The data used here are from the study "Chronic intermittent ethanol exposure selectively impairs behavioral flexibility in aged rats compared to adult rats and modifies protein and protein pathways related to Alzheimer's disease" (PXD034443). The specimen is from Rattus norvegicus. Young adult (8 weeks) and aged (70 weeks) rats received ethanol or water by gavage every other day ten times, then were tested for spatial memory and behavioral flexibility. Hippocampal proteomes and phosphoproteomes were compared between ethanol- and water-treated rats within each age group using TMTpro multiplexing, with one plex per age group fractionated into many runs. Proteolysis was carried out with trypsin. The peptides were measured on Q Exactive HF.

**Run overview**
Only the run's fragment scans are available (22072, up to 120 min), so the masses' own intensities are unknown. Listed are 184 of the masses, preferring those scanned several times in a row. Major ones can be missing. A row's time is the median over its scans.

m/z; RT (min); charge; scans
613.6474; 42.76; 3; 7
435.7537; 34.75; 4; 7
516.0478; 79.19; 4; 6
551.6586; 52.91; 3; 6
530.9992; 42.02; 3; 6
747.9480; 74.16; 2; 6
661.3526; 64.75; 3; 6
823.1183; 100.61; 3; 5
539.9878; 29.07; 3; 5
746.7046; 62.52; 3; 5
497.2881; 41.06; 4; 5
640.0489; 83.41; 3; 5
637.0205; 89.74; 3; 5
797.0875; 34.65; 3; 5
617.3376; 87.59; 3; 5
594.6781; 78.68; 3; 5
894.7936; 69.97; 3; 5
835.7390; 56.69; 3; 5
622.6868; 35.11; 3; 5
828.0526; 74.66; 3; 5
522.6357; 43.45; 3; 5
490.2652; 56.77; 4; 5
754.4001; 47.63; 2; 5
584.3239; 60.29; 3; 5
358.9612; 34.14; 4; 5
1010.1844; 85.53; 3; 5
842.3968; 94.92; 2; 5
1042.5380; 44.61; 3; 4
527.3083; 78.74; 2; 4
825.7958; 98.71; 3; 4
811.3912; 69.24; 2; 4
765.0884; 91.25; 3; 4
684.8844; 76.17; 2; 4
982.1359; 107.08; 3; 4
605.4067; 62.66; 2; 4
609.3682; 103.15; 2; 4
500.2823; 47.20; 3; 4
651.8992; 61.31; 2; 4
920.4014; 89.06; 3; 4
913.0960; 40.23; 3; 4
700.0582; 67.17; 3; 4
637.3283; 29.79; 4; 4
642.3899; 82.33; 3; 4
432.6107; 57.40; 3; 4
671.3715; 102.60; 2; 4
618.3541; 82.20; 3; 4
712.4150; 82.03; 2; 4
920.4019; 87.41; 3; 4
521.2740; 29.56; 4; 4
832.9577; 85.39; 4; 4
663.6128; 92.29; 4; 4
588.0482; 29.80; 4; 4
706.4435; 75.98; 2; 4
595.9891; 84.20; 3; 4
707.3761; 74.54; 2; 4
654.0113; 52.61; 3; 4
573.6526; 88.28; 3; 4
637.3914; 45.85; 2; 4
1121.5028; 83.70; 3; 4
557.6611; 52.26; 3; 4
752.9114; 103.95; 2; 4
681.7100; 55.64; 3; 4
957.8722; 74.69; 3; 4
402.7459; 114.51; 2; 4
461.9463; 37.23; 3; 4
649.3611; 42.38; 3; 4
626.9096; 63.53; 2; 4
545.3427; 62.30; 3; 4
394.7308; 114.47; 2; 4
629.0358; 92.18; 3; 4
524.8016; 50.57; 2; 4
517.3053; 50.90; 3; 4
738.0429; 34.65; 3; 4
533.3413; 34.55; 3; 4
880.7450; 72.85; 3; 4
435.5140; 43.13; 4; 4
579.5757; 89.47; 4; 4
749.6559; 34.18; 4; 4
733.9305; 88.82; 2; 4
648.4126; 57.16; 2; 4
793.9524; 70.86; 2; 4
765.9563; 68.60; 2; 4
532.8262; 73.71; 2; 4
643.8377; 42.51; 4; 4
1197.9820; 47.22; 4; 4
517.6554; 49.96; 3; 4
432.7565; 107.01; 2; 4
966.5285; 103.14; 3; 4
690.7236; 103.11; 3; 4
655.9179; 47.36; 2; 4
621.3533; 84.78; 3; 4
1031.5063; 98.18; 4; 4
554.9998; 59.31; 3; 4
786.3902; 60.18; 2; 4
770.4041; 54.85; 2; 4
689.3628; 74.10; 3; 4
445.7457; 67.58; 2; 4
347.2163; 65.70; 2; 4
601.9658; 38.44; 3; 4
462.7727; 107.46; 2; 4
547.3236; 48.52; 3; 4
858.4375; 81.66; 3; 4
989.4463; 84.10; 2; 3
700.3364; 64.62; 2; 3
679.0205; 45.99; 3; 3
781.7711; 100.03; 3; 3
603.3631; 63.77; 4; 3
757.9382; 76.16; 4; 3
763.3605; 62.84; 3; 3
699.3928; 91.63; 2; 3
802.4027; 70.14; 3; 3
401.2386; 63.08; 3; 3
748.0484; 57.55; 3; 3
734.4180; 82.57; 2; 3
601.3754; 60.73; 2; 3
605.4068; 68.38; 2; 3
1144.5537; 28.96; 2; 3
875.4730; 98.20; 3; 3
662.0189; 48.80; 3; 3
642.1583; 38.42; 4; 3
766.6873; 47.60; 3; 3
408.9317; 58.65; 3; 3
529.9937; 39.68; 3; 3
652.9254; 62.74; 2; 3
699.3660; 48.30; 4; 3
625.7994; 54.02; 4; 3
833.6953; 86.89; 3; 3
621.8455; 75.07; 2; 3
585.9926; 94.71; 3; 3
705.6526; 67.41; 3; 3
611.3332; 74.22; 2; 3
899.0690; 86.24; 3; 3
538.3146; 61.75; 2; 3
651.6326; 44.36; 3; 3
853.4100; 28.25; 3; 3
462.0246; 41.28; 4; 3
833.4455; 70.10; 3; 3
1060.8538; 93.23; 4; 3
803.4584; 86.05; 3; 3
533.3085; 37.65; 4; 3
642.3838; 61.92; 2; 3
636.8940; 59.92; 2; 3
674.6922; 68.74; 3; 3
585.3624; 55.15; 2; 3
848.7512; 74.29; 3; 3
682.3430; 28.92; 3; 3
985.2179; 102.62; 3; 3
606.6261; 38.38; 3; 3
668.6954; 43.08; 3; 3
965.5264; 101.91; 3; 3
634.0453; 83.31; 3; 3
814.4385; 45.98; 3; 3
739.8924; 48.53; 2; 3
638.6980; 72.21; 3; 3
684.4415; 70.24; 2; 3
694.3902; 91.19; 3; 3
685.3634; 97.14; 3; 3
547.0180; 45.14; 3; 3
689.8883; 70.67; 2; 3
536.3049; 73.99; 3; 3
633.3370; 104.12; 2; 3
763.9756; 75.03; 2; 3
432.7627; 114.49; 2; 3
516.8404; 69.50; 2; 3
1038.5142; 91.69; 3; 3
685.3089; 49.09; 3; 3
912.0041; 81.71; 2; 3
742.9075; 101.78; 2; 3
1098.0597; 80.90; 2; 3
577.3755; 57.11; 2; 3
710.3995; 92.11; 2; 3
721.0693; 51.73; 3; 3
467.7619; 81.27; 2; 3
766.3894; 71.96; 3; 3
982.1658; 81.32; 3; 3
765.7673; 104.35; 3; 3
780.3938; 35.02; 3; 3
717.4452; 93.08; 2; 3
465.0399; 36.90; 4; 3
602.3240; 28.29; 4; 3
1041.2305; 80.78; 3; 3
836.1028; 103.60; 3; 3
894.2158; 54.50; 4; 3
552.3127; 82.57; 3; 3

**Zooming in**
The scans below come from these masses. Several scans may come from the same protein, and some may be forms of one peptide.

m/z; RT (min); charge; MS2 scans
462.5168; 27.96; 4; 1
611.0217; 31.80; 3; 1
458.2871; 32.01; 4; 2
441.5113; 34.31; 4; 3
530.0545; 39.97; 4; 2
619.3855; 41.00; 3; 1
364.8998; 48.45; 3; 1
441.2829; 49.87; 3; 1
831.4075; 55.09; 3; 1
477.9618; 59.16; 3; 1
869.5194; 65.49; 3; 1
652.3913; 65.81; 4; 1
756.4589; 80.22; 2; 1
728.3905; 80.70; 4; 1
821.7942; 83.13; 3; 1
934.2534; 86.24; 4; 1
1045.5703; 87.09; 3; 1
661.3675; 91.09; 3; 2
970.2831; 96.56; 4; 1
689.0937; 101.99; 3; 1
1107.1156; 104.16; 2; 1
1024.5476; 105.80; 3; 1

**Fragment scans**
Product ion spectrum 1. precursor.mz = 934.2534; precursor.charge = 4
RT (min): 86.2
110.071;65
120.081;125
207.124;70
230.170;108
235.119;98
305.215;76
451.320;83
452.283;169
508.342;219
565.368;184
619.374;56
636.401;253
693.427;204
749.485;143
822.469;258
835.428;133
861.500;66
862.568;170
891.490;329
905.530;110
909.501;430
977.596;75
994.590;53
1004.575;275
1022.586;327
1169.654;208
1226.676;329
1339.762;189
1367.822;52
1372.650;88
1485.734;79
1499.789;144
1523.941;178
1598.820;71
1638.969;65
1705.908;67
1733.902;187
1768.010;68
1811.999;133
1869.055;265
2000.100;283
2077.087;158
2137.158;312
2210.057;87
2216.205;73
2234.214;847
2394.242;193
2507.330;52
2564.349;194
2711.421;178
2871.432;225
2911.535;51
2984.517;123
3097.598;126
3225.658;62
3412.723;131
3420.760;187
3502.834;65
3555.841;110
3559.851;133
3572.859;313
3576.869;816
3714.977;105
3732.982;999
Candidate peptides: {"[TMTpro]-FIQESIFGLC[Carbamidomethyl]PHMTEDNK[TMTpro]DLIQGK[TMTpro] via the M+1 peak": "very strong, 99%"}
Protein: Protein disulfide-isomerase A3 (Pdia3, P11598)
Fragment assignments: immonium H at 110.071; immonium F at 120.081; internal-PH-CO at 207.124; internal-PH at 235.119; intact tag at 305.215; y1 at 451.320; b1 at 452.283; y2 at 508.342; b2 at 565.368; y3-NH3 at 619.374; y3 at 636.401; b3 at 693.427; y4 at 749.485; b4 at 822.469; y5 at 862.568; b5-H2O at 891.490; b5 at 909.501; y6 at 977.596; a6 at 994.590; b6-H2O at 1004.575; b6 at 1022.586; b7 at 1169.654; b8 at 1226.676; b9 at 1339.762; b10 at 1499.789; y8 at 1523.941; y9 at 1638.969; a12 at 1705.908; b12 at 1733.902; y10 at 1768.010; y11 at 1869.055; y12 at 2000.100; y13 at 2137.158; b16 at 2210.057; y14-H2O at 2216.205; y14 at 2234.214; y15 at 2394.242; y16 at 2507.330; y17 at 2564.349; y18 at 2711.421; b19 at 2871.432; y20 at 2911.535; b20 at 2984.517; b21 at 3097.598; b22 at 3225.658; p at 3732.982

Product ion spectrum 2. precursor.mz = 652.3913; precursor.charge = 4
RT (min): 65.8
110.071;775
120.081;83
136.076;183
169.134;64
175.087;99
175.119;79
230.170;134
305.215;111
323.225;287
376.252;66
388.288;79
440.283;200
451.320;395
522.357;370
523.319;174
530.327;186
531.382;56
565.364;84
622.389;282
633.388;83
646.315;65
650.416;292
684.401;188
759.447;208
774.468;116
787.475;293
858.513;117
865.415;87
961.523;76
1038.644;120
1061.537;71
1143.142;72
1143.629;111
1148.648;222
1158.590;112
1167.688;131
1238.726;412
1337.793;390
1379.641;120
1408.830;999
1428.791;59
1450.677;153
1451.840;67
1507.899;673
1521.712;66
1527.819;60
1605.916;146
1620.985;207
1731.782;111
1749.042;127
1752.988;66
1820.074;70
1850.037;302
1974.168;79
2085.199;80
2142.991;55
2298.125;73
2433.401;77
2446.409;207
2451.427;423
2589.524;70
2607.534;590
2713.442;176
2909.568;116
Candidate peptides: {"[TMTpro]-SK[TMTpro]VDEAVAVLQAHQAK[TMTpro]": "very strong, 99%"}
Protein: Polyadenylate-binding protein 1 (Pabpc1, Q9EPH8)
Fragment assignments: immonium H at 110.071; intact tag at 305.215; y1 at 451.320; y2 at 522.357; y3-NH3 at 633.388; y3 at 650.416; y4 at 787.475; y5 at 858.513; b4 at 1038.644; b5 at 1167.688; b6 at 1238.726; b7 at 1337.793; b8 at 1408.830; b9 at 1507.899; b10 at 1620.985; b11 at 1749.042; b12 at 1820.074; b14 at 2085.199

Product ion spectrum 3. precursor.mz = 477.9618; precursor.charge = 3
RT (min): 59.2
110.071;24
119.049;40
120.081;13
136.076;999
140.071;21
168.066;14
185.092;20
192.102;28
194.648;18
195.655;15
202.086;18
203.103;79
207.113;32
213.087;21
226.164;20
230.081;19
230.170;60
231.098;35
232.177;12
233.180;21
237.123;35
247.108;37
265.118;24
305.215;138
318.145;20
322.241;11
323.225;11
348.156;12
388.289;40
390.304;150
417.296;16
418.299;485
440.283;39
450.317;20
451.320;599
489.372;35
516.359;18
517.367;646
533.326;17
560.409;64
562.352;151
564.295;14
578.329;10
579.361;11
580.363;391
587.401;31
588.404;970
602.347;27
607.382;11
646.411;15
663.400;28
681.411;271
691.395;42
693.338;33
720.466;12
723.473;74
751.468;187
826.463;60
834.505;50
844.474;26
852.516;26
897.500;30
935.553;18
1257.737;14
Candidate peptides: {"[TMTpro]-IVAYTEK[TMTpro]": "very strong, 99%"}
Protein: Protein disulfide-isomerase A3 (Pdia3, P11598)
Fragment assignments: immonium Y at 136.076; internal-TE-CO at 203.103; internal-TE-H2O at 213.087; y1^2 at 226.164; internal-TE at 231.098; internal-YT-CO at 237.123; internal-YT-H2O at 247.108; internal-YT at 265.118; intact tag at 305.215; a1 at 390.304; b1 at 418.299; y1 at 451.320; a2 at 489.372; b2 at 517.367; a3 at 560.409; y2-H2O at 562.352; y2 at 580.363; b3 at 588.404; y3-H2O at 663.400; y3 at 681.411; a4 at 723.473; b4 at 751.468; y4-H2O at 826.463; b5-H2O at 834.505; y4 at 844.474; b5 at 852.516; y5-H2O at 897.500

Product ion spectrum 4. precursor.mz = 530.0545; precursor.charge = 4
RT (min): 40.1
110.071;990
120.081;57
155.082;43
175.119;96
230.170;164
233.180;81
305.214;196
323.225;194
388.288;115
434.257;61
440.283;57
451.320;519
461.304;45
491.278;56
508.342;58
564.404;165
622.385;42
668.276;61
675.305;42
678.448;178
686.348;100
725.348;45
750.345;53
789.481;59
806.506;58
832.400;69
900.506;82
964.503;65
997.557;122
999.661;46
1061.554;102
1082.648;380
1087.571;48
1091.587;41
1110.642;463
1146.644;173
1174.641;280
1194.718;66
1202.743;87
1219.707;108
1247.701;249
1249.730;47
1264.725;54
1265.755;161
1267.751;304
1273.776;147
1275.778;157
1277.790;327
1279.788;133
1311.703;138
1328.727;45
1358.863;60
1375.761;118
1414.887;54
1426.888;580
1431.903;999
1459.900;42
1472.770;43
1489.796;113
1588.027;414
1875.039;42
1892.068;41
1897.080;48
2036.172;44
Candidate peptides: {"[TMTpro]-MRPQM[Oxidation]PIHQNLK[TMTpro]": "weak, 50%", "[TMTpro]-M[Oxidation]RPQMPIHQNLK[TMTpro]": "weak, 45%"}
The peaks do not settle the modification site.
Protein: phosphatidylinositol-3,5-bisphosphate 3-phosphatase (Mtmr1, A0A8I5Y1D5)
Fragment assignments under the best match: immonium H at 110.071; intact tag at 305.214; y1 at 451.320; y2 at 564.404; y3 at 678.448; y4-NH3 at 789.481; y4 at 806.506; b5-CH4SO at 900.506; b5 at 964.503; b6-CH4SO at 997.557; b6 at 1061.554; b7-CH4SO at 1110.642; a7 at 1146.644; b7 at 1174.641; b8-CH4SO at 1247.701; b8 at 1311.703; b9-CH4SO at 1375.761; b10-CH4SO at 1489.796

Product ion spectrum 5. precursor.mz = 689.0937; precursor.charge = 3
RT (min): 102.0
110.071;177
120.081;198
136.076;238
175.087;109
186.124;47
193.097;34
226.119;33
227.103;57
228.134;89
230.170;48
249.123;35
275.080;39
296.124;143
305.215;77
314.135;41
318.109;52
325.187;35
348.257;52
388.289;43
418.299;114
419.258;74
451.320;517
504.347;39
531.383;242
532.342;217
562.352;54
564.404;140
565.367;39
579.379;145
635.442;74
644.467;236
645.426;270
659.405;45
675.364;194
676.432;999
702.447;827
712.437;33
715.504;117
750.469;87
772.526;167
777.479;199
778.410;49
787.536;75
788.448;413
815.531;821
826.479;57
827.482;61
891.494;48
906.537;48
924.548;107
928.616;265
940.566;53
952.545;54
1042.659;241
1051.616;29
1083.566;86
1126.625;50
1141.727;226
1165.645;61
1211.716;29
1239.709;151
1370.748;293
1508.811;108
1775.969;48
Candidate peptides: {"[TMTpro]-NIIGLLNVFTPQK[TMTpro]": "very strong, 99%"}
Protein: Mitogen-activated protein kinase 8 (Mapk8, P49185)
Fragment assignments: immonium F at 120.081; internal-PQ at 226.119; internal-LN at 228.134; internal-FT at 249.123; intact tag at 305.215; b1 at 419.258; y1 at 451.320; a2 at 504.347; b2 at 532.342; y2-NH3 at 562.352; y2 at 579.379; b3 at 645.426; y3-NH3 at 659.405; y3 at 676.432; b4 at 702.447; y4 at 777.479; a5 at 787.536; b5 at 815.531; y5-H2O at 906.537; y5 at 924.548; b6 at 928.616; b7 at 1042.659; b8 at 1141.727

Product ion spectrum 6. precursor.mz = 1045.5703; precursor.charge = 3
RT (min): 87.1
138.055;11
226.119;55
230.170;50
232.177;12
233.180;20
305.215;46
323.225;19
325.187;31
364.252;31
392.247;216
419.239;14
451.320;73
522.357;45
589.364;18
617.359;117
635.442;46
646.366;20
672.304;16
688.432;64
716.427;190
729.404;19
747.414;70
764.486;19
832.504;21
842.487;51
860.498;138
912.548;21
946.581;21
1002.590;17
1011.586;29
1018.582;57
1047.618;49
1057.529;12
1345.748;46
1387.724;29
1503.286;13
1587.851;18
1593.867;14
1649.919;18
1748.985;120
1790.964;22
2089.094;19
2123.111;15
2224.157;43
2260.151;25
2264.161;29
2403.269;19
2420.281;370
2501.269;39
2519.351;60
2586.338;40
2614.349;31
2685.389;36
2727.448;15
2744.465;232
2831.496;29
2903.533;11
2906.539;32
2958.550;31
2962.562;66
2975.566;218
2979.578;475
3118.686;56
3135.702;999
Candidate peptides: {"[TMTpro]-SPQVPVTC[Carbamidomethyl]VDVFRPSNPWELAK[TMTpro]": "very strong, 99%"}
Protein: 85/88 kDa calcium-independent phospholipase A2 (Pla2g6, P97570)
Fragment assignments: intact tag at 305.215; a1 at 364.252; b1 at 392.247; y1 at 451.320; y2 at 522.357; a3 at 589.364; b3 at 617.359; y3 at 635.442; a4 at 688.432; b4 at 716.427; y4 at 764.486; b6 at 912.548; y6 at 1047.618; y9 at 1345.748; b10 at 1387.724

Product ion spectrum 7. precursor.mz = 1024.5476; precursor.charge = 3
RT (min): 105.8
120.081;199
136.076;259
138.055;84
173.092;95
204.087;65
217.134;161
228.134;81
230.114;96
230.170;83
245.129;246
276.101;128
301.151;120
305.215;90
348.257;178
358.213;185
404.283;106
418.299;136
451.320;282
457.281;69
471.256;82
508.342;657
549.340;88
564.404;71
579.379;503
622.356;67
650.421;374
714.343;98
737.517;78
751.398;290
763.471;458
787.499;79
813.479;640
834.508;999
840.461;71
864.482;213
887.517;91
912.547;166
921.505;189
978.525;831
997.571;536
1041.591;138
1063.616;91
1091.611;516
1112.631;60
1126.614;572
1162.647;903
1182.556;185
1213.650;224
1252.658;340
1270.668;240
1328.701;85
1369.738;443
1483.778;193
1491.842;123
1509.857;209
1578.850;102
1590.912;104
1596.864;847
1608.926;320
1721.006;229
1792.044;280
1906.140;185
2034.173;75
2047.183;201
Candidate peptides: {"[TMTpro]-LMTIAYESGVNLFDTAEVYAAGK[TMTpro]": "very strong, 99%"}
Protein: Voltage-gated potassium channel subunit beta-1 (Kcnab1, P63144)
Fragment assignments: immonium F at 120.081; immonium Y at 136.076; internal-TA at 173.092; internal-NL at 228.134; intact tag at 305.215; b1 at 418.299; y1 at 451.320; y2 at 508.342; b2 at 549.340; y3 at 579.379; y4 at 650.421; b4 at 763.471; y5 at 813.479; b5 at 834.508; y6 at 912.547; b6 at 997.571; y7 at 1041.591; y8 at 1112.631; b7 at 1126.614; b8 at 1213.650; b9-H2O at 1252.658; b9 at 1270.668; y10 at 1328.701; b10 at 1369.738; b11 at 1483.778; b12-H2O at 1578.850; b12 at 1596.864

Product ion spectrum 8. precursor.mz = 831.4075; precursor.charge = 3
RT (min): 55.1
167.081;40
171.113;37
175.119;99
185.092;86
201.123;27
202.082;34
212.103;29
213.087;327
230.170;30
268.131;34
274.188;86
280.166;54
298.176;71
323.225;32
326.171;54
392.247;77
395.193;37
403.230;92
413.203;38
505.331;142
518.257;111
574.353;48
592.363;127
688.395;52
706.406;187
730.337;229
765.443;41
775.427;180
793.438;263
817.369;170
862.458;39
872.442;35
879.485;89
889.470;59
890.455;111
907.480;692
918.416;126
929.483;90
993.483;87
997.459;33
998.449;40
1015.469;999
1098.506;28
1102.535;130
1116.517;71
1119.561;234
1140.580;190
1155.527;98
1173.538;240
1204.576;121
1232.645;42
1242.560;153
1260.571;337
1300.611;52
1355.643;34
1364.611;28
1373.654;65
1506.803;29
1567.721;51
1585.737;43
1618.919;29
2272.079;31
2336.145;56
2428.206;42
Candidate peptides: {"[TMTpro]-SLSNSNPDISGTPTSPDDEVR": "very strong, 99%"}
Protein: Dedicator of cytokinesis 7 (Dock7, A0A8I6ACL2)
Fragment assignments: internal-SP-H2O at 167.081; y1 at 175.119; internal-SP at 185.092; internal-LS at 201.123; internal-SN at 202.082; internal-NP at 212.103; internal-PD at 213.087; y2 at 274.188; internal-PDI at 326.171; b1 at 392.247; y3 at 403.230; internal-PDIS at 413.203; b2 at 505.331; y4 at 518.257; b3-H2O at 574.353; b3 at 592.363; b4-H2O at 688.395; b4 at 706.406; y6 at 730.337; a5 at 765.443; b5-H2O at 775.427; b5 at 793.438; y7 at 817.369; a6 at 879.485; b6-H2O at 889.470; b6-NH3 at 890.455; b6 at 907.480; y8 at 918.416; y9-H2O at 997.459; y9-NH3 at 998.449; y9 at 1015.469; y10-H2O at 1098.506; b8-NH3 at 1102.535; y10 at 1116.517; b8 at 1119.561; y11-H2O at 1155.527; y11 at 1173.538; b9 at 1232.645; y12-H2O at 1242.560; y12 at 1260.571; y13-H2O at 1355.643; y13 at 1373.654; y15-H2O at 1567.721; y15 at 1585.737

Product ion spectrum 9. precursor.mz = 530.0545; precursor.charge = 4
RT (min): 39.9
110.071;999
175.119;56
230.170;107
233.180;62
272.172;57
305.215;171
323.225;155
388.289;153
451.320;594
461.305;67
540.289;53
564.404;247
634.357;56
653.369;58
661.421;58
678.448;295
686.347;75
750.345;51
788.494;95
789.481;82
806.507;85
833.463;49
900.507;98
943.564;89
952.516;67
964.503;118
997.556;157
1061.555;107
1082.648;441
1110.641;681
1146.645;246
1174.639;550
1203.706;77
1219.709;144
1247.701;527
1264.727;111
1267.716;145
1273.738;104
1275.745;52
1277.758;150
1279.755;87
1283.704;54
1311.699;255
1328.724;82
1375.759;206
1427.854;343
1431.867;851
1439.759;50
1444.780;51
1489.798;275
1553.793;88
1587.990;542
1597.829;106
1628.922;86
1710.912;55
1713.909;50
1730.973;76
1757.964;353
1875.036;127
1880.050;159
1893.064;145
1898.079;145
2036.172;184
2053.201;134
Candidate peptides: {"[TMTpro]-M[Oxidation]RPQMPIHQNLK[TMTpro]": "strong, 90%", "[TMTpro]-MRPQM[Oxidation]PIHQNLK[TMTpro]": "very weak, 10%"}
The peaks do not settle the modification site.
Protein: phosphatidylinositol-3,5-bisphosphate 3-phosphatase (Mtmr1, A0A8I5Y1D5)
Fragment assignments under the best match: immonium H at 110.071; intact tag at 305.215; y1 at 451.320; y2 at 564.404; y8-NH3^2 at 634.357; y3-NH3 at 661.421; y3 at 678.448; y4-H2O at 788.494; y4-NH3 at 789.481; y4 at 806.507; b4 at 833.463; b5-CH4SO at 900.507; y5 at 943.564; b5 at 964.503; b6-CH4SO at 997.556; b6 at 1061.555; b7-CH4SO at 1110.641; a7 at 1146.645; b7 at 1174.639; b8-CH4SO at 1247.701; y8-NH3 at 1267.716; a8 at 1283.704; b8 at 1311.699; b9-CH4SO at 1375.759; b9 at 1439.759; b10-CH4SO at 1489.798; b10 at 1553.793

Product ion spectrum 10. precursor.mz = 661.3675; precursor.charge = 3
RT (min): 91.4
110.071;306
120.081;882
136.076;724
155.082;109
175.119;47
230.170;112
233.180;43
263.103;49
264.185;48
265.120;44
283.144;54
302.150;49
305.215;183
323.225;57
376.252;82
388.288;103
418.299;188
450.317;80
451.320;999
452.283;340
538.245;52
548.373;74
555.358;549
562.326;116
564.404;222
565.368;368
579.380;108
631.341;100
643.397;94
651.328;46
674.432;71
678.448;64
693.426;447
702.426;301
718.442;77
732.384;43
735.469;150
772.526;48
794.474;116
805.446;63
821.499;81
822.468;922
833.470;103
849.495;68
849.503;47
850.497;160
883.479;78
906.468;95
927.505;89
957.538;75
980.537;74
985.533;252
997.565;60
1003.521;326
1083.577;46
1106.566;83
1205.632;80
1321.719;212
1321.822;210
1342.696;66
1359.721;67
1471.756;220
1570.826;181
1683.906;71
Candidate peptides: {"[TMTpro]-FLQEYFDGNLK[TMTpro]": "very strong, 99%"}
Protein: Protein disulfide-isomerase A3 (Pdia3, P11598)
Fragment assignments: immonium F at 120.081; immonium Y at 136.076; internal-FD at 263.103; intact tag at 305.215; y1 at 451.320; b1 at 452.283; y2 at 564.404; b2 at 565.368; y3 at 678.448; b3 at 693.426; y4-NH3 at 718.442; y4 at 735.469; a4 at 794.474; b4-NH3 at 805.446; b4 at 822.468; y5-NH3 at 833.470; y5 at 850.497; a5 at 957.538; y6-NH3 at 980.537; b5 at 985.533; y6 at 997.565

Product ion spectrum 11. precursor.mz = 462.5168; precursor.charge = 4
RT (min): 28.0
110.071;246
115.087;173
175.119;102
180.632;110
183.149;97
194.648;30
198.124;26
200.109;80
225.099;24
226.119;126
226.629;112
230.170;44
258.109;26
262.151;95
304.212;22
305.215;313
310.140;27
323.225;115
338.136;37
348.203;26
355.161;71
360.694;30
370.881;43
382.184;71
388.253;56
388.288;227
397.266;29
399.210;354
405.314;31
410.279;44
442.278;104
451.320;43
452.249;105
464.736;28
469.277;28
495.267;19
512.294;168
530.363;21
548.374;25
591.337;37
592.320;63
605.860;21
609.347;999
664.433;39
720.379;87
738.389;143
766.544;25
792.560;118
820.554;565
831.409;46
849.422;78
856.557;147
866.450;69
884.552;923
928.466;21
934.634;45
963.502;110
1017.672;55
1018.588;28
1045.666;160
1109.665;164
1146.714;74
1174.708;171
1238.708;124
Candidate peptides: {"[TMTpro]-M[Oxidation]K[TMTpro]PQEPIHSR": "very strong, 99%"}
Protein: Phosphatidylinositol-3,5-bisphosphate 3-phosphatase MTMR2 (Mtmr2, A6JN73)
Fragment assignments: immonium H at 110.071; y1 at 175.119; internal-PQ-CO at 198.124; y3^2 at 200.109; internal-HS at 225.099; internal-PQ at 226.119; internal-QE at 258.109; y2 at 262.151; intact tag at 305.215; internal-PIH at 348.203; internal-PQE at 355.161; y6-H2O^2 at 360.694; y3-NH3 at 382.184; y3 at 399.210; b1 at 452.249; y4-NH3 at 495.267; y4 at 512.294; internal-K[TMTpro]P at 530.363; y5-H2O at 591.337; y5-NH3 at 592.320; y5 at 609.347; y6-H2O at 720.379; y6 at 738.389; b2-CH4SO at 820.554; y7-NH3 at 849.422; a2 at 856.557; y7 at 866.450; b2 at 884.552; y8 at 963.502; b4-CH4SO at 1045.666; b4 at 1109.665; b5-CH4SO at 1174.708; b5 at 1238.708

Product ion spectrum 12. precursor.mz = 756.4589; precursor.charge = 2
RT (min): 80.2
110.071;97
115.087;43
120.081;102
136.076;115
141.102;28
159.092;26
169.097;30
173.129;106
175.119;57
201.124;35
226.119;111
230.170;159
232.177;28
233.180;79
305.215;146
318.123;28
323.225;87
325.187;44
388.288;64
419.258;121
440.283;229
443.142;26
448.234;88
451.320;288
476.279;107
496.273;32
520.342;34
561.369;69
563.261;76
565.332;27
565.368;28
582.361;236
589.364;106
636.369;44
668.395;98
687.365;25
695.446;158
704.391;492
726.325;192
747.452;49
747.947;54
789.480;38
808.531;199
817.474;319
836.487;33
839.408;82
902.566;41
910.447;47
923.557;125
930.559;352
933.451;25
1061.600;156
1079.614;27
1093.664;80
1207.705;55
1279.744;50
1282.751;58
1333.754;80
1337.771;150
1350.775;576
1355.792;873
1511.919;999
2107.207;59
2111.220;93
Candidate peptides: {"[TMTpro]-NGIDLLMK[TMTpro]": "very strong, 99%"}
Protein: Actin-related protein 2/3 complex subunit 5-like protein (Arpc5l, A1L108)
Fragment assignments: intact tag at 305.215; b1 at 419.258; y1 at 451.320; b2 at 476.279; a3 at 561.369; y2-NH3 at 565.332; y2 at 582.361; b3 at 589.364; b4-NH3 at 687.365; y3 at 695.446; b4 at 704.391; p-H2O^2 at 747.452; p-NH3^2 at 747.947; a5 at 789.480; y4 at 808.531; b5 at 817.474; a6 at 902.566; y5 at 923.557; b6 at 930.559; b7 at 1061.600; y7 at 1093.664; p at 1511.919

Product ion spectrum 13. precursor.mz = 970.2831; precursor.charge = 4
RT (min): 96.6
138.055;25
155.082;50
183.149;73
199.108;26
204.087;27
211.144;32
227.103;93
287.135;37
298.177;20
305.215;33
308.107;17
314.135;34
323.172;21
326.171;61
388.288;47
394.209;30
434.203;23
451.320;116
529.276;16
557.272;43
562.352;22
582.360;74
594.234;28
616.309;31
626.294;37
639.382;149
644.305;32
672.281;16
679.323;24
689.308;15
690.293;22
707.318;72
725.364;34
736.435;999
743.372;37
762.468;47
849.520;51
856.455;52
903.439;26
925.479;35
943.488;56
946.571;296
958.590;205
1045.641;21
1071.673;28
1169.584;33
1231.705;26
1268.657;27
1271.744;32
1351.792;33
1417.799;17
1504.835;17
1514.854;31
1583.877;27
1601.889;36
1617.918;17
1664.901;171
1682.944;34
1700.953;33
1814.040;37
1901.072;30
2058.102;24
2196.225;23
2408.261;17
Candidate peptides: {"TGQFC[Carbamidomethyl]LPVSLEK[TMTpro]PPQAYSVLSPEVPLPGMK[TMTpro]": "very strong, 99%"}
Protein: Dedicator of cytokinesis 7 (Dock7, A0A8I6ACL2)
Fragment assignments: internal-PG at 155.082; internal-LP-CO at 183.149; internal-PE-CO at 199.108; internal-LP at 211.144; internal-PE at 227.103; b3 at 287.135; internal-LSP at 298.177; intact tag at 305.215; internal-FC[Carbamidomethyl] at 308.107; internal-SPE at 314.135; internal-PPQ at 323.172; internal-PEV at 326.171; internal-PPQA at 394.209; b4 at 434.203; y1 at 451.320; internal-PPQAY at 557.272; internal-EK[TMTpro] at 562.352; y2 at 582.360; b5 at 594.234; y3 at 639.382; internal-PPQAYS at 644.305; a6 at 679.323; b6-H2O at 689.308; b6-NH3 at 690.293; b6 at 707.318; y4 at 736.435; internal-SLEK[TMTpro] at 762.468; y5 at 849.520; b8 at 903.439; y6 at 946.571; internal-PVSLEK[TMTpro] at 958.590; y7 at 1045.641; y9 at 1271.744; b12 at 1664.901; b16 at 2058.102

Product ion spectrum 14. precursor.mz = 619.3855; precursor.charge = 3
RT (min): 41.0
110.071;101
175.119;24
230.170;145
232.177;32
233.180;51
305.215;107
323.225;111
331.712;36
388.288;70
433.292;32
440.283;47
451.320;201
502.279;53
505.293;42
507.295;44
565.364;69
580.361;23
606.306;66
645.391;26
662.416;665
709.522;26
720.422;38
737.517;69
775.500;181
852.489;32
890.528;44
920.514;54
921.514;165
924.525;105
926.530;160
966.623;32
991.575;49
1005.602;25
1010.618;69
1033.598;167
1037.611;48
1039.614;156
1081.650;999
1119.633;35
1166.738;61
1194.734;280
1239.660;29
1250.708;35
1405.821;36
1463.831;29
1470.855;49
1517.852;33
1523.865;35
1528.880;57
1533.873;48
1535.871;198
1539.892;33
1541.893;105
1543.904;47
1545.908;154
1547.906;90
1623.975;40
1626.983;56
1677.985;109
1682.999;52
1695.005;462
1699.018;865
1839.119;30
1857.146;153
Candidate peptides: {"[TMTpro]-K[TMTpro]QTDIPNK[TMTpro]": "very strong, 99%"}
Protein: E3 ubiquitin-protein ligase NEDD4 (Nedd4, Q62940)
Fragment assignments: intact tag at 305.215; y3^2 at 331.712; b2^2 at 433.292; y1 at 451.320; y2 at 565.364; y3-NH3 at 645.391; y3 at 662.416; a1 at 709.522; b1 at 737.517; y4 at 775.500; y5 at 890.528; b3 at 966.623; y6 at 991.575; b4 at 1081.650; y7 at 1119.633; a5 at 1166.738; b5 at 1194.734; b7 at 1405.821

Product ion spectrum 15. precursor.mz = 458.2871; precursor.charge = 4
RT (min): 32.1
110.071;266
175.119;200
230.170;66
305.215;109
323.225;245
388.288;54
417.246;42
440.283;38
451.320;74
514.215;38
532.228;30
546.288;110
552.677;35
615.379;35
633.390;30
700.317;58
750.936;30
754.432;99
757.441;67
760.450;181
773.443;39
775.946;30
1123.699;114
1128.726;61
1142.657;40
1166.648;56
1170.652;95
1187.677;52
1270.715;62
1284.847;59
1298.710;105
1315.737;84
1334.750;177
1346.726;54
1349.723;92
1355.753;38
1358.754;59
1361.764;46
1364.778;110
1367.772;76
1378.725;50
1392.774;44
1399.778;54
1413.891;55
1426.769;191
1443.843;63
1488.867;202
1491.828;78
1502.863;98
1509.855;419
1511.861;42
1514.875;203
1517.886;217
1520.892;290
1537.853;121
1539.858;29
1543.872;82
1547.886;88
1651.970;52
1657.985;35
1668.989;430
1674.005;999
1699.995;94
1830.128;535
Candidate peptides: {"[TMTpro]-K[TMTpro]K[TMTpro]DELER": "strong, 90%"}
Protein: Small ribosomal subunit protein uS7 (Rps5, P24050)
Fragment assignments: y1 at 175.119; intact tag at 305.215; y3 at 417.246; y4 at 546.288; b6^3 at 552.677; b3 at 1284.847; b4 at 1413.891; p at 1830.128

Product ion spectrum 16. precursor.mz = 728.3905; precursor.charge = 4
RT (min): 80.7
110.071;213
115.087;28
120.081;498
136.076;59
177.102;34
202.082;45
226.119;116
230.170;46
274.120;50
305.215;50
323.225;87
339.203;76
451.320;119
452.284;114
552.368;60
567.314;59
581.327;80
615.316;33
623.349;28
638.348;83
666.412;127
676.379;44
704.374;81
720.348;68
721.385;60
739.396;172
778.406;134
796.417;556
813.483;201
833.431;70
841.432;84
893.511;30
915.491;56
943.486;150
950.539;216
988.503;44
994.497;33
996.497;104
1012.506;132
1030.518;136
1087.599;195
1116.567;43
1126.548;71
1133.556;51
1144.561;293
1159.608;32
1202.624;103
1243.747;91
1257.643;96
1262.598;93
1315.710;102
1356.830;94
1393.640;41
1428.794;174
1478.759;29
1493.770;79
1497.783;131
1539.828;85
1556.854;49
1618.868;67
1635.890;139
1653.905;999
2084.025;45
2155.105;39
Candidate peptides: {"[TMTpro]-FEGTGFSNIPQLIDHHFNTK[TMTpro]": "very strong, 99%"}
Protein: Tyrosine-protein kinase Fer (Fer, P09760)
Fragment assignments: immonium H at 110.071; immonium F at 120.081; internal-SN at 202.082; internal-PQ at 226.119; intact tag at 305.215; internal-IPQ at 339.203; y1 at 451.320; b1 at 452.284; y2 at 552.368; internal-PQLID at 567.314; b2 at 581.327; b3 at 638.348; y3 at 666.412; internal-PQLIDH at 704.374; b4-H2O at 721.385; b4 at 739.396; b5-H2O at 778.406; b5 at 796.417; y4 at 813.483; a6 at 915.491; b6 at 943.486; y5 at 950.539; b7-H2O at 1012.506; b7 at 1030.518; y6 at 1087.599; a8 at 1116.567; b8-H2O at 1126.548; b8 at 1144.561; y7 at 1202.624; b9 at 1257.643; y8 at 1315.710; y9 at 1428.794; y10-NH3 at 1539.828; y10 at 1556.854; y11-H2O at 1635.890; y11 at 1653.905

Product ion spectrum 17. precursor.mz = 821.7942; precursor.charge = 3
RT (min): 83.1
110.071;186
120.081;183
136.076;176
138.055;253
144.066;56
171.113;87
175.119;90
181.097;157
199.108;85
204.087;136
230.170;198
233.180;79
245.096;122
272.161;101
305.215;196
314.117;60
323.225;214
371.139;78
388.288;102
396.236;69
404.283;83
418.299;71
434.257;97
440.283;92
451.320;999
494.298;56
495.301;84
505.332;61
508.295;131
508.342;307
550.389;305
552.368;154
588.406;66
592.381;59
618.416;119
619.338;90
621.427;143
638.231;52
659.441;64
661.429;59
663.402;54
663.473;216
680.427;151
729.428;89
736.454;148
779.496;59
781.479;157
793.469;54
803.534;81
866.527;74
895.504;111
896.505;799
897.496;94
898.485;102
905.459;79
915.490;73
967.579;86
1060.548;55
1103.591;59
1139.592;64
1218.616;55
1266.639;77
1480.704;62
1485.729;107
Candidate peptides: {"[TMTpro]-VTLYDPM[Oxidation]SGVLTSVQTK[TMTpro]": "very strong, 99%"}
Protein: E3 ubiquitin-protein ligase NEDD4 (Nedd4, Q62940)
Fragment assignments: immonium Y at 136.076; intact tag at 305.215; b1 at 404.283; y1 at 451.320; b2 at 505.332; y2 at 552.368; b3 at 618.416; y3-NH3 at 663.402; y3 at 680.427; y4 at 779.496; b4 at 781.479; y5 at 866.527; b5 at 896.505; y6 at 967.579; b9-H2O at 1266.639

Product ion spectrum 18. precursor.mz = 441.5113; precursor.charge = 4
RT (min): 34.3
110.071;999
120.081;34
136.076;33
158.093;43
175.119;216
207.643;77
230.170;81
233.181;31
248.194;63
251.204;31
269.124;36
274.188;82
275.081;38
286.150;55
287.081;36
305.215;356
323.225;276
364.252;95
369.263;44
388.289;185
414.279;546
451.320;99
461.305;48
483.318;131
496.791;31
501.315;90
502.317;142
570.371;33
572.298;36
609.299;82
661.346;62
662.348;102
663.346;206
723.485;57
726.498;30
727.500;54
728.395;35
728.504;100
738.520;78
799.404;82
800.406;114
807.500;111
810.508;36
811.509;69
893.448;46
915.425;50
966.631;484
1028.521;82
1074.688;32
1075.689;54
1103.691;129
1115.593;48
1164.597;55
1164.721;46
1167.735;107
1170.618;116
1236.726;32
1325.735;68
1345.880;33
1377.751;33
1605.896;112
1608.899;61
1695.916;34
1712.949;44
Candidate peptides: {"[TMTpro]-K[TMTpro]LDHC[Carbamidomethyl]NIVR": "very strong, 99%"}
Protein: Glycogen synthase kinase-3 beta (Gsk3b, P18266) (or a close relative)
Fragment assignments: immonium H at 110.071; y1-NH3 at 158.093; y1 at 175.119; y2 at 274.188; intact tag at 305.215; b1^2 at 369.263; b3^2 at 483.318; y4 at 501.315; y5 at 661.346

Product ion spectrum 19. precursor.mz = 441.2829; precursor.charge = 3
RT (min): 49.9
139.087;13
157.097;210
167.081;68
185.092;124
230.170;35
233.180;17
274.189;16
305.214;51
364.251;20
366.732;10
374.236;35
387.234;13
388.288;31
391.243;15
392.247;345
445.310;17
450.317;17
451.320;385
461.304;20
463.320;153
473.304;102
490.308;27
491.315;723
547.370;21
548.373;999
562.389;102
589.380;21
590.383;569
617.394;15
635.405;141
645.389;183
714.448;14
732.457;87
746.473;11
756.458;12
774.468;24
Candidate peptides: {"[TMTpro]-TLAPSPK[TMTpro]": "very strong, 98%"}
Protein: Mitotic checkpoint serine/threonine-protein kinase BUB1 (Bub1, A6HQ28)
Fragment assignments: internal-PS-CO at 157.097; internal-PS-H2O at 167.081; internal-PS at 185.092; intact tag at 305.214; y4^2 at 366.732; y1 at 451.320; y2 at 548.373; a3 at 562.389; b3 at 590.383; y3-H2O at 617.394; y3 at 635.405; y4-H2O at 714.448; y4 at 732.457; a5 at 746.473; b5-H2O at 756.458; b5 at 774.468

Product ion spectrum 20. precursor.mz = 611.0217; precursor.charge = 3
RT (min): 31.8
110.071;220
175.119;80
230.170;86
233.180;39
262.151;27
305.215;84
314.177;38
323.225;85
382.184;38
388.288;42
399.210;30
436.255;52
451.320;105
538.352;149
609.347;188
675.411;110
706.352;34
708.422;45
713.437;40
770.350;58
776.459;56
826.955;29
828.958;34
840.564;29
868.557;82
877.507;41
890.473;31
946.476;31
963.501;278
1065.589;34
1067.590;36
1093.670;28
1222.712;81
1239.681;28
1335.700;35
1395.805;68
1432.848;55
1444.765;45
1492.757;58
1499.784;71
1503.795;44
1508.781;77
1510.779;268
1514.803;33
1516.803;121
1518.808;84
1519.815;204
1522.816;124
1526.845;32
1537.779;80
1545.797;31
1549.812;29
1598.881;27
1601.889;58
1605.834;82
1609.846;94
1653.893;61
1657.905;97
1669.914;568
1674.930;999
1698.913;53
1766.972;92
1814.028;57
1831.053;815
Against scan 11, the neutral mass is about 15.99 Da lighter. Shared peaks include scan 11's y1, y2, y3, y5 and y8. Moved by the same mass: that scan's b1 to 436.255, b2 to 868.557, b4 to 1093.670, b5 to 1222.712.
Candidate peptides: {"[TMTpro]-MK[TMTpro]PQEPIHSR": "very strong, 99%"}
Protein: Phosphatidylinositol-3,5-bisphosphate 3-phosphatase MTMR2 (Mtmr2, A6JN73)
Fragment assignments: immonium H at 110.071; y1 at 175.119; y2 at 262.151; intact tag at 305.215; y3-NH3 at 382.184; y3 at 399.210; b1 at 436.255; y5 at 609.347; b7-NH3^2 at 708.422; b8-H2O^2 at 776.459; a2 at 840.564; b2 at 868.557; y8-NH3 at 946.476; y8 at 963.501; b4 at 1093.670; b5 at 1222.712; y9 at 1395.805; b7 at 1432.848; p at 1831.053

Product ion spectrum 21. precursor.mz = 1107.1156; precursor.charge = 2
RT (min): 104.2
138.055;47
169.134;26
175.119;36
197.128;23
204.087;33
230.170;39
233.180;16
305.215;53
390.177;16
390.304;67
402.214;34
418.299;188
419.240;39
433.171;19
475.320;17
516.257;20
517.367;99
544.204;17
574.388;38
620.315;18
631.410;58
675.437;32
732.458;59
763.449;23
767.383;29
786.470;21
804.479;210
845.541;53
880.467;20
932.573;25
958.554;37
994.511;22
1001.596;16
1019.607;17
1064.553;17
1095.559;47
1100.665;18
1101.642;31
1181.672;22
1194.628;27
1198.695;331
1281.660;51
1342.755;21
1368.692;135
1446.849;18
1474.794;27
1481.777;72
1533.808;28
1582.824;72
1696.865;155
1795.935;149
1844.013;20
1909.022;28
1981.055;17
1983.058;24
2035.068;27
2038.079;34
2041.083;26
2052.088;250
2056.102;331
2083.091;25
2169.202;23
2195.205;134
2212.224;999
Candidate peptides: {"[TMTpro]-LVNTLSSVTNLFSNPFR": "very strong, 99%"}
Protein: 85/88 kDa calcium-independent phospholipase A2 (Pla2g6, P97570)
Fragment assignments: y1 at 175.119; intact tag at 305.215; a1 at 390.304; y3-NH3 at 402.214; b1 at 418.299; y3 at 419.240; y4-NH3 at 516.257; b2 at 517.367; y5 at 620.315; b3 at 631.410; b4 at 732.458; y6 at 767.383; b5 at 845.541; y7 at 880.467; b6 at 932.573; y8 at 994.511; b7-H2O at 1001.596; b7 at 1019.607; y9 at 1095.559; b8-H2O at 1100.665; b8-NH3 at 1101.642; y10 at 1194.628; y11 at 1281.660; y12 at 1368.692; b11 at 1446.849; y13 at 1481.777; y14 at 1582.824; y15 at 1696.865; y16 at 1795.935
Likely also present: [TMTpro]-GLVTEPGPSSLMPVLGYDPPQLYLAQLR [z=3] - b2 at 475.320; b3 at 574.388; b4 at 675.437; y6 at 763.449; b5 at 804.479; b7 at 958.554; y10 at 1198.695; b11 at 1342.755; y13 at 1533.808

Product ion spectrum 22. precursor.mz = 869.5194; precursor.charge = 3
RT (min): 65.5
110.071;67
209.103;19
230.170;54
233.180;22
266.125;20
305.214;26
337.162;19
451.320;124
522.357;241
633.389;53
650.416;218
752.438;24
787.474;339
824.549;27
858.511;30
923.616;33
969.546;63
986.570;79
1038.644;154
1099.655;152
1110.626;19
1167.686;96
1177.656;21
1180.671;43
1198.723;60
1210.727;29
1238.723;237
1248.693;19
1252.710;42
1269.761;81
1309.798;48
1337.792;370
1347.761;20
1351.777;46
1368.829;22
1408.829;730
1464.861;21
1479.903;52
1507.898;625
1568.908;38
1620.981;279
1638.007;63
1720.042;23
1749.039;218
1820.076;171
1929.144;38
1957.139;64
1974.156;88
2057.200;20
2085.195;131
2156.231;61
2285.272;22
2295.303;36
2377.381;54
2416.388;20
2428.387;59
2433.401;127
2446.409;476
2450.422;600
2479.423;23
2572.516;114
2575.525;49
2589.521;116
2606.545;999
The same neutral mass as scan 2, in a different charge state and at about the same time. Shared peaks include that scan's b11, b12, b14, y1, y2, y3, y4 and y5.
Candidate peptides: {"[TMTpro]-SK[TMTpro]VDEAVAVLQAHQAK[TMTpro]": "very strong, 99%"}
Protein: Polyadenylate-binding protein 1 (Pabpc1, Q9EPH8)
Fragment assignments: immonium H at 110.071; internal-AH at 209.103; internal-HQ at 266.125; intact tag at 305.214; internal-QAH at 337.162; y1 at 451.320; y2 at 522.357; y3-NH3 at 633.389; y3 at 650.416; y4 at 787.474; b2 at 824.549; y5 at 858.511; b3 at 923.616; y6-NH3 at 969.546; y6 at 986.570; b4 at 1038.644; y7 at 1099.655; b5 at 1167.686; y8 at 1198.723; a6 at 1210.727; b6 at 1238.723; y9 at 1269.761; a7 at 1309.798; b7 at 1337.792; y10 at 1368.829; b8 at 1408.829; a9 at 1479.903; b9 at 1507.898; y12 at 1568.908; b10 at 1620.981; b11 at 1749.039; b12 at 1820.076; a13 at 1929.144; b13 at 1957.139; a14 at 2057.200; b14 at 2085.195; b15 at 2156.231; p at 2606.545

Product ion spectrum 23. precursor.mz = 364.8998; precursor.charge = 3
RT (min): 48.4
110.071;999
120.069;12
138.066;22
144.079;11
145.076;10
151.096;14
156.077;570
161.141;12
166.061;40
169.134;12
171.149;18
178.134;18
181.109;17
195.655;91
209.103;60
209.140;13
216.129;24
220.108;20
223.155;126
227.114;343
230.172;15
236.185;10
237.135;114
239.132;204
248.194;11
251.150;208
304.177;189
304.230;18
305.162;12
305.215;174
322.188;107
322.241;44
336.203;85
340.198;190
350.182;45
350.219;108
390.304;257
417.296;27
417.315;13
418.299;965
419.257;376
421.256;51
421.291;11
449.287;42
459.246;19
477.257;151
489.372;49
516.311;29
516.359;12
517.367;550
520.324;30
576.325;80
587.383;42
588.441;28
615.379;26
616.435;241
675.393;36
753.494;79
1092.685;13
Candidate peptides: {"[TMTpro]-IVVHLAH": "very strong, 99%"}
Protein: Acetyl-CoA acetyltransferase, mitochondrial (Acat1, P17764)
Fragment assignments: immonium H at 110.071; y1-H2O at 138.066; y1 at 156.077; y2-H2O at 209.103; internal-VH-CO at 209.140; internal-HL-CO at 223.155; y2 at 227.114; internal-VH at 237.135; y4^2 at 239.132; internal-HL at 251.150; intact tag at 305.215; y3-H2O at 322.188; internal-VVH at 336.203; y3 at 340.198; internal-VHL at 350.219; a1 at 390.304; b1 at 418.299; internal-VHLA at 421.256; internal-VVHL at 449.287; y4-H2O at 459.246; y4 at 477.257; a2 at 489.372; b2 at 517.367; y5 at 576.325; a3 at 588.441; b3 at 616.435; y6 at 675.393; b4 at 753.494; p at 1092.685

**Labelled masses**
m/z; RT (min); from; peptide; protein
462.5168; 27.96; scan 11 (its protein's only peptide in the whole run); [TMTpro]-M[Oxidation]K[TMTpro]PQEPIHSR; Mtmr2 (rests on one peptide)
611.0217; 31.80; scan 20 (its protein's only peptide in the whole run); [TMTpro]-MK[TMTpro]PQEPIHSR; Mtmr2 (rests on one peptide)
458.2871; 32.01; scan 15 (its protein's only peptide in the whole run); [TMTpro]-K[TMTpro]K[TMTpro]DELER; Rps5 (rests on one peptide)
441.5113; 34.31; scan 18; [TMTpro]-K[TMTpro]LDHC[Carbamidomethyl]NIVR; Gsk3b (or a close relative)
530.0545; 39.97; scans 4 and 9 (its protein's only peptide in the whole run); [TMTpro]-M[Oxidation]RPQMPIHQNLK[TMTpro] (site uncertain); Mtmr1 (rests on one peptide)
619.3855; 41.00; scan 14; [TMTpro]-K[TMTpro]QTDIPNK[TMTpro]; Nedd4
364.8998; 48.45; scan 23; [TMTpro]-IVVHLAH; Acat1
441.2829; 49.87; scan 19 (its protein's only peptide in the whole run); [TMTpro]-TLAPSPK[TMTpro]; Bub1 (rests on one peptide)
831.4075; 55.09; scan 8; [TMTpro]-SLSNSNPDISGTPTSPDDEVR; Dock7
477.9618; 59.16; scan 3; [TMTpro]-IVAYTEK[TMTpro]; Pdia3
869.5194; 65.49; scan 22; [TMTpro]-SK[TMTpro]VDEAVAVLQAHQAK[TMTpro]; Pabpc1
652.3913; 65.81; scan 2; [TMTpro]-SK[TMTpro]VDEAVAVLQAHQAK[TMTpro]; Pabpc1
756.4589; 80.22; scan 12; [TMTpro]-NGIDLLMK[TMTpro]; Arpc5l
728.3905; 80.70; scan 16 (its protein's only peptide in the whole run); [TMTpro]-FEGTGFSNIPQLIDHHFNTK[TMTpro]; Fer (rests on one peptide)
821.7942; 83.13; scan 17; [TMTpro]-VTLYDPM[Oxidation]SGVLTSVQTK[TMTpro]; Nedd4
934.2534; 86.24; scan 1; [TMTpro]-FIQESIFGLC[Carbamidomethyl]PHMTEDNK[TMTpro]DLIQGK[TMTpro] via the M+1 peak; Pdia3
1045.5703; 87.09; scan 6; [TMTpro]-SPQVPVTC[Carbamidomethyl]VDVFRPSNPWELAK[TMTpro]; Pla2g6
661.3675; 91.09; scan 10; [TMTpro]-FLQEYFDGNLK[TMTpro]; Pdia3
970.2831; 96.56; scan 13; TGQFC[Carbamidomethyl]LPVSLEK[TMTpro]PPQAYSVLSPEVPLPGMK[TMTpro]; Dock7
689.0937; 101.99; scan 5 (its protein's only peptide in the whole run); [TMTpro]-NIIGLLNVFTPQK[TMTpro]; Mapk8 (rests on one peptide)
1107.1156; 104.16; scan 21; [TMTpro]-LVNTLSSVTNLFSNPFR; Pla2g6
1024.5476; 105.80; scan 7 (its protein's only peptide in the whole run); [TMTpro]-LMTIAYESGVNLFDTAEVYAAGK[TMTpro]; Kcnab1 (rests on one peptide)

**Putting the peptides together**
- Scans 1, 3 and 10: 3 peptides of Protein disulfide-isomerase A3 (Pdia3, P11598). These scans cover residues 219-225, 235-258 and 352-362 of its 505 residues.
- Scans 6 and 21: 2 peptides of 85/88 kDa calcium-independent phospholipase A2 (Pla2g6, P97570). These scans cover residues 7-23 and 699-720 of its 807 residues.
- Scans 8 and 13: 2 peptides of Dedicator of cytokinesis 7 (Dock7, A0A8I6ACL2). These scans cover residues 682-711 and 896-916 of its 2131 residues.
- Scans 14 and 17: 2 peptides of E3 ubiquitin-protein ligase NEDD4 (Nedd4, Q62940). These scans cover residues 102-118 and 521-528 of its 887 residues.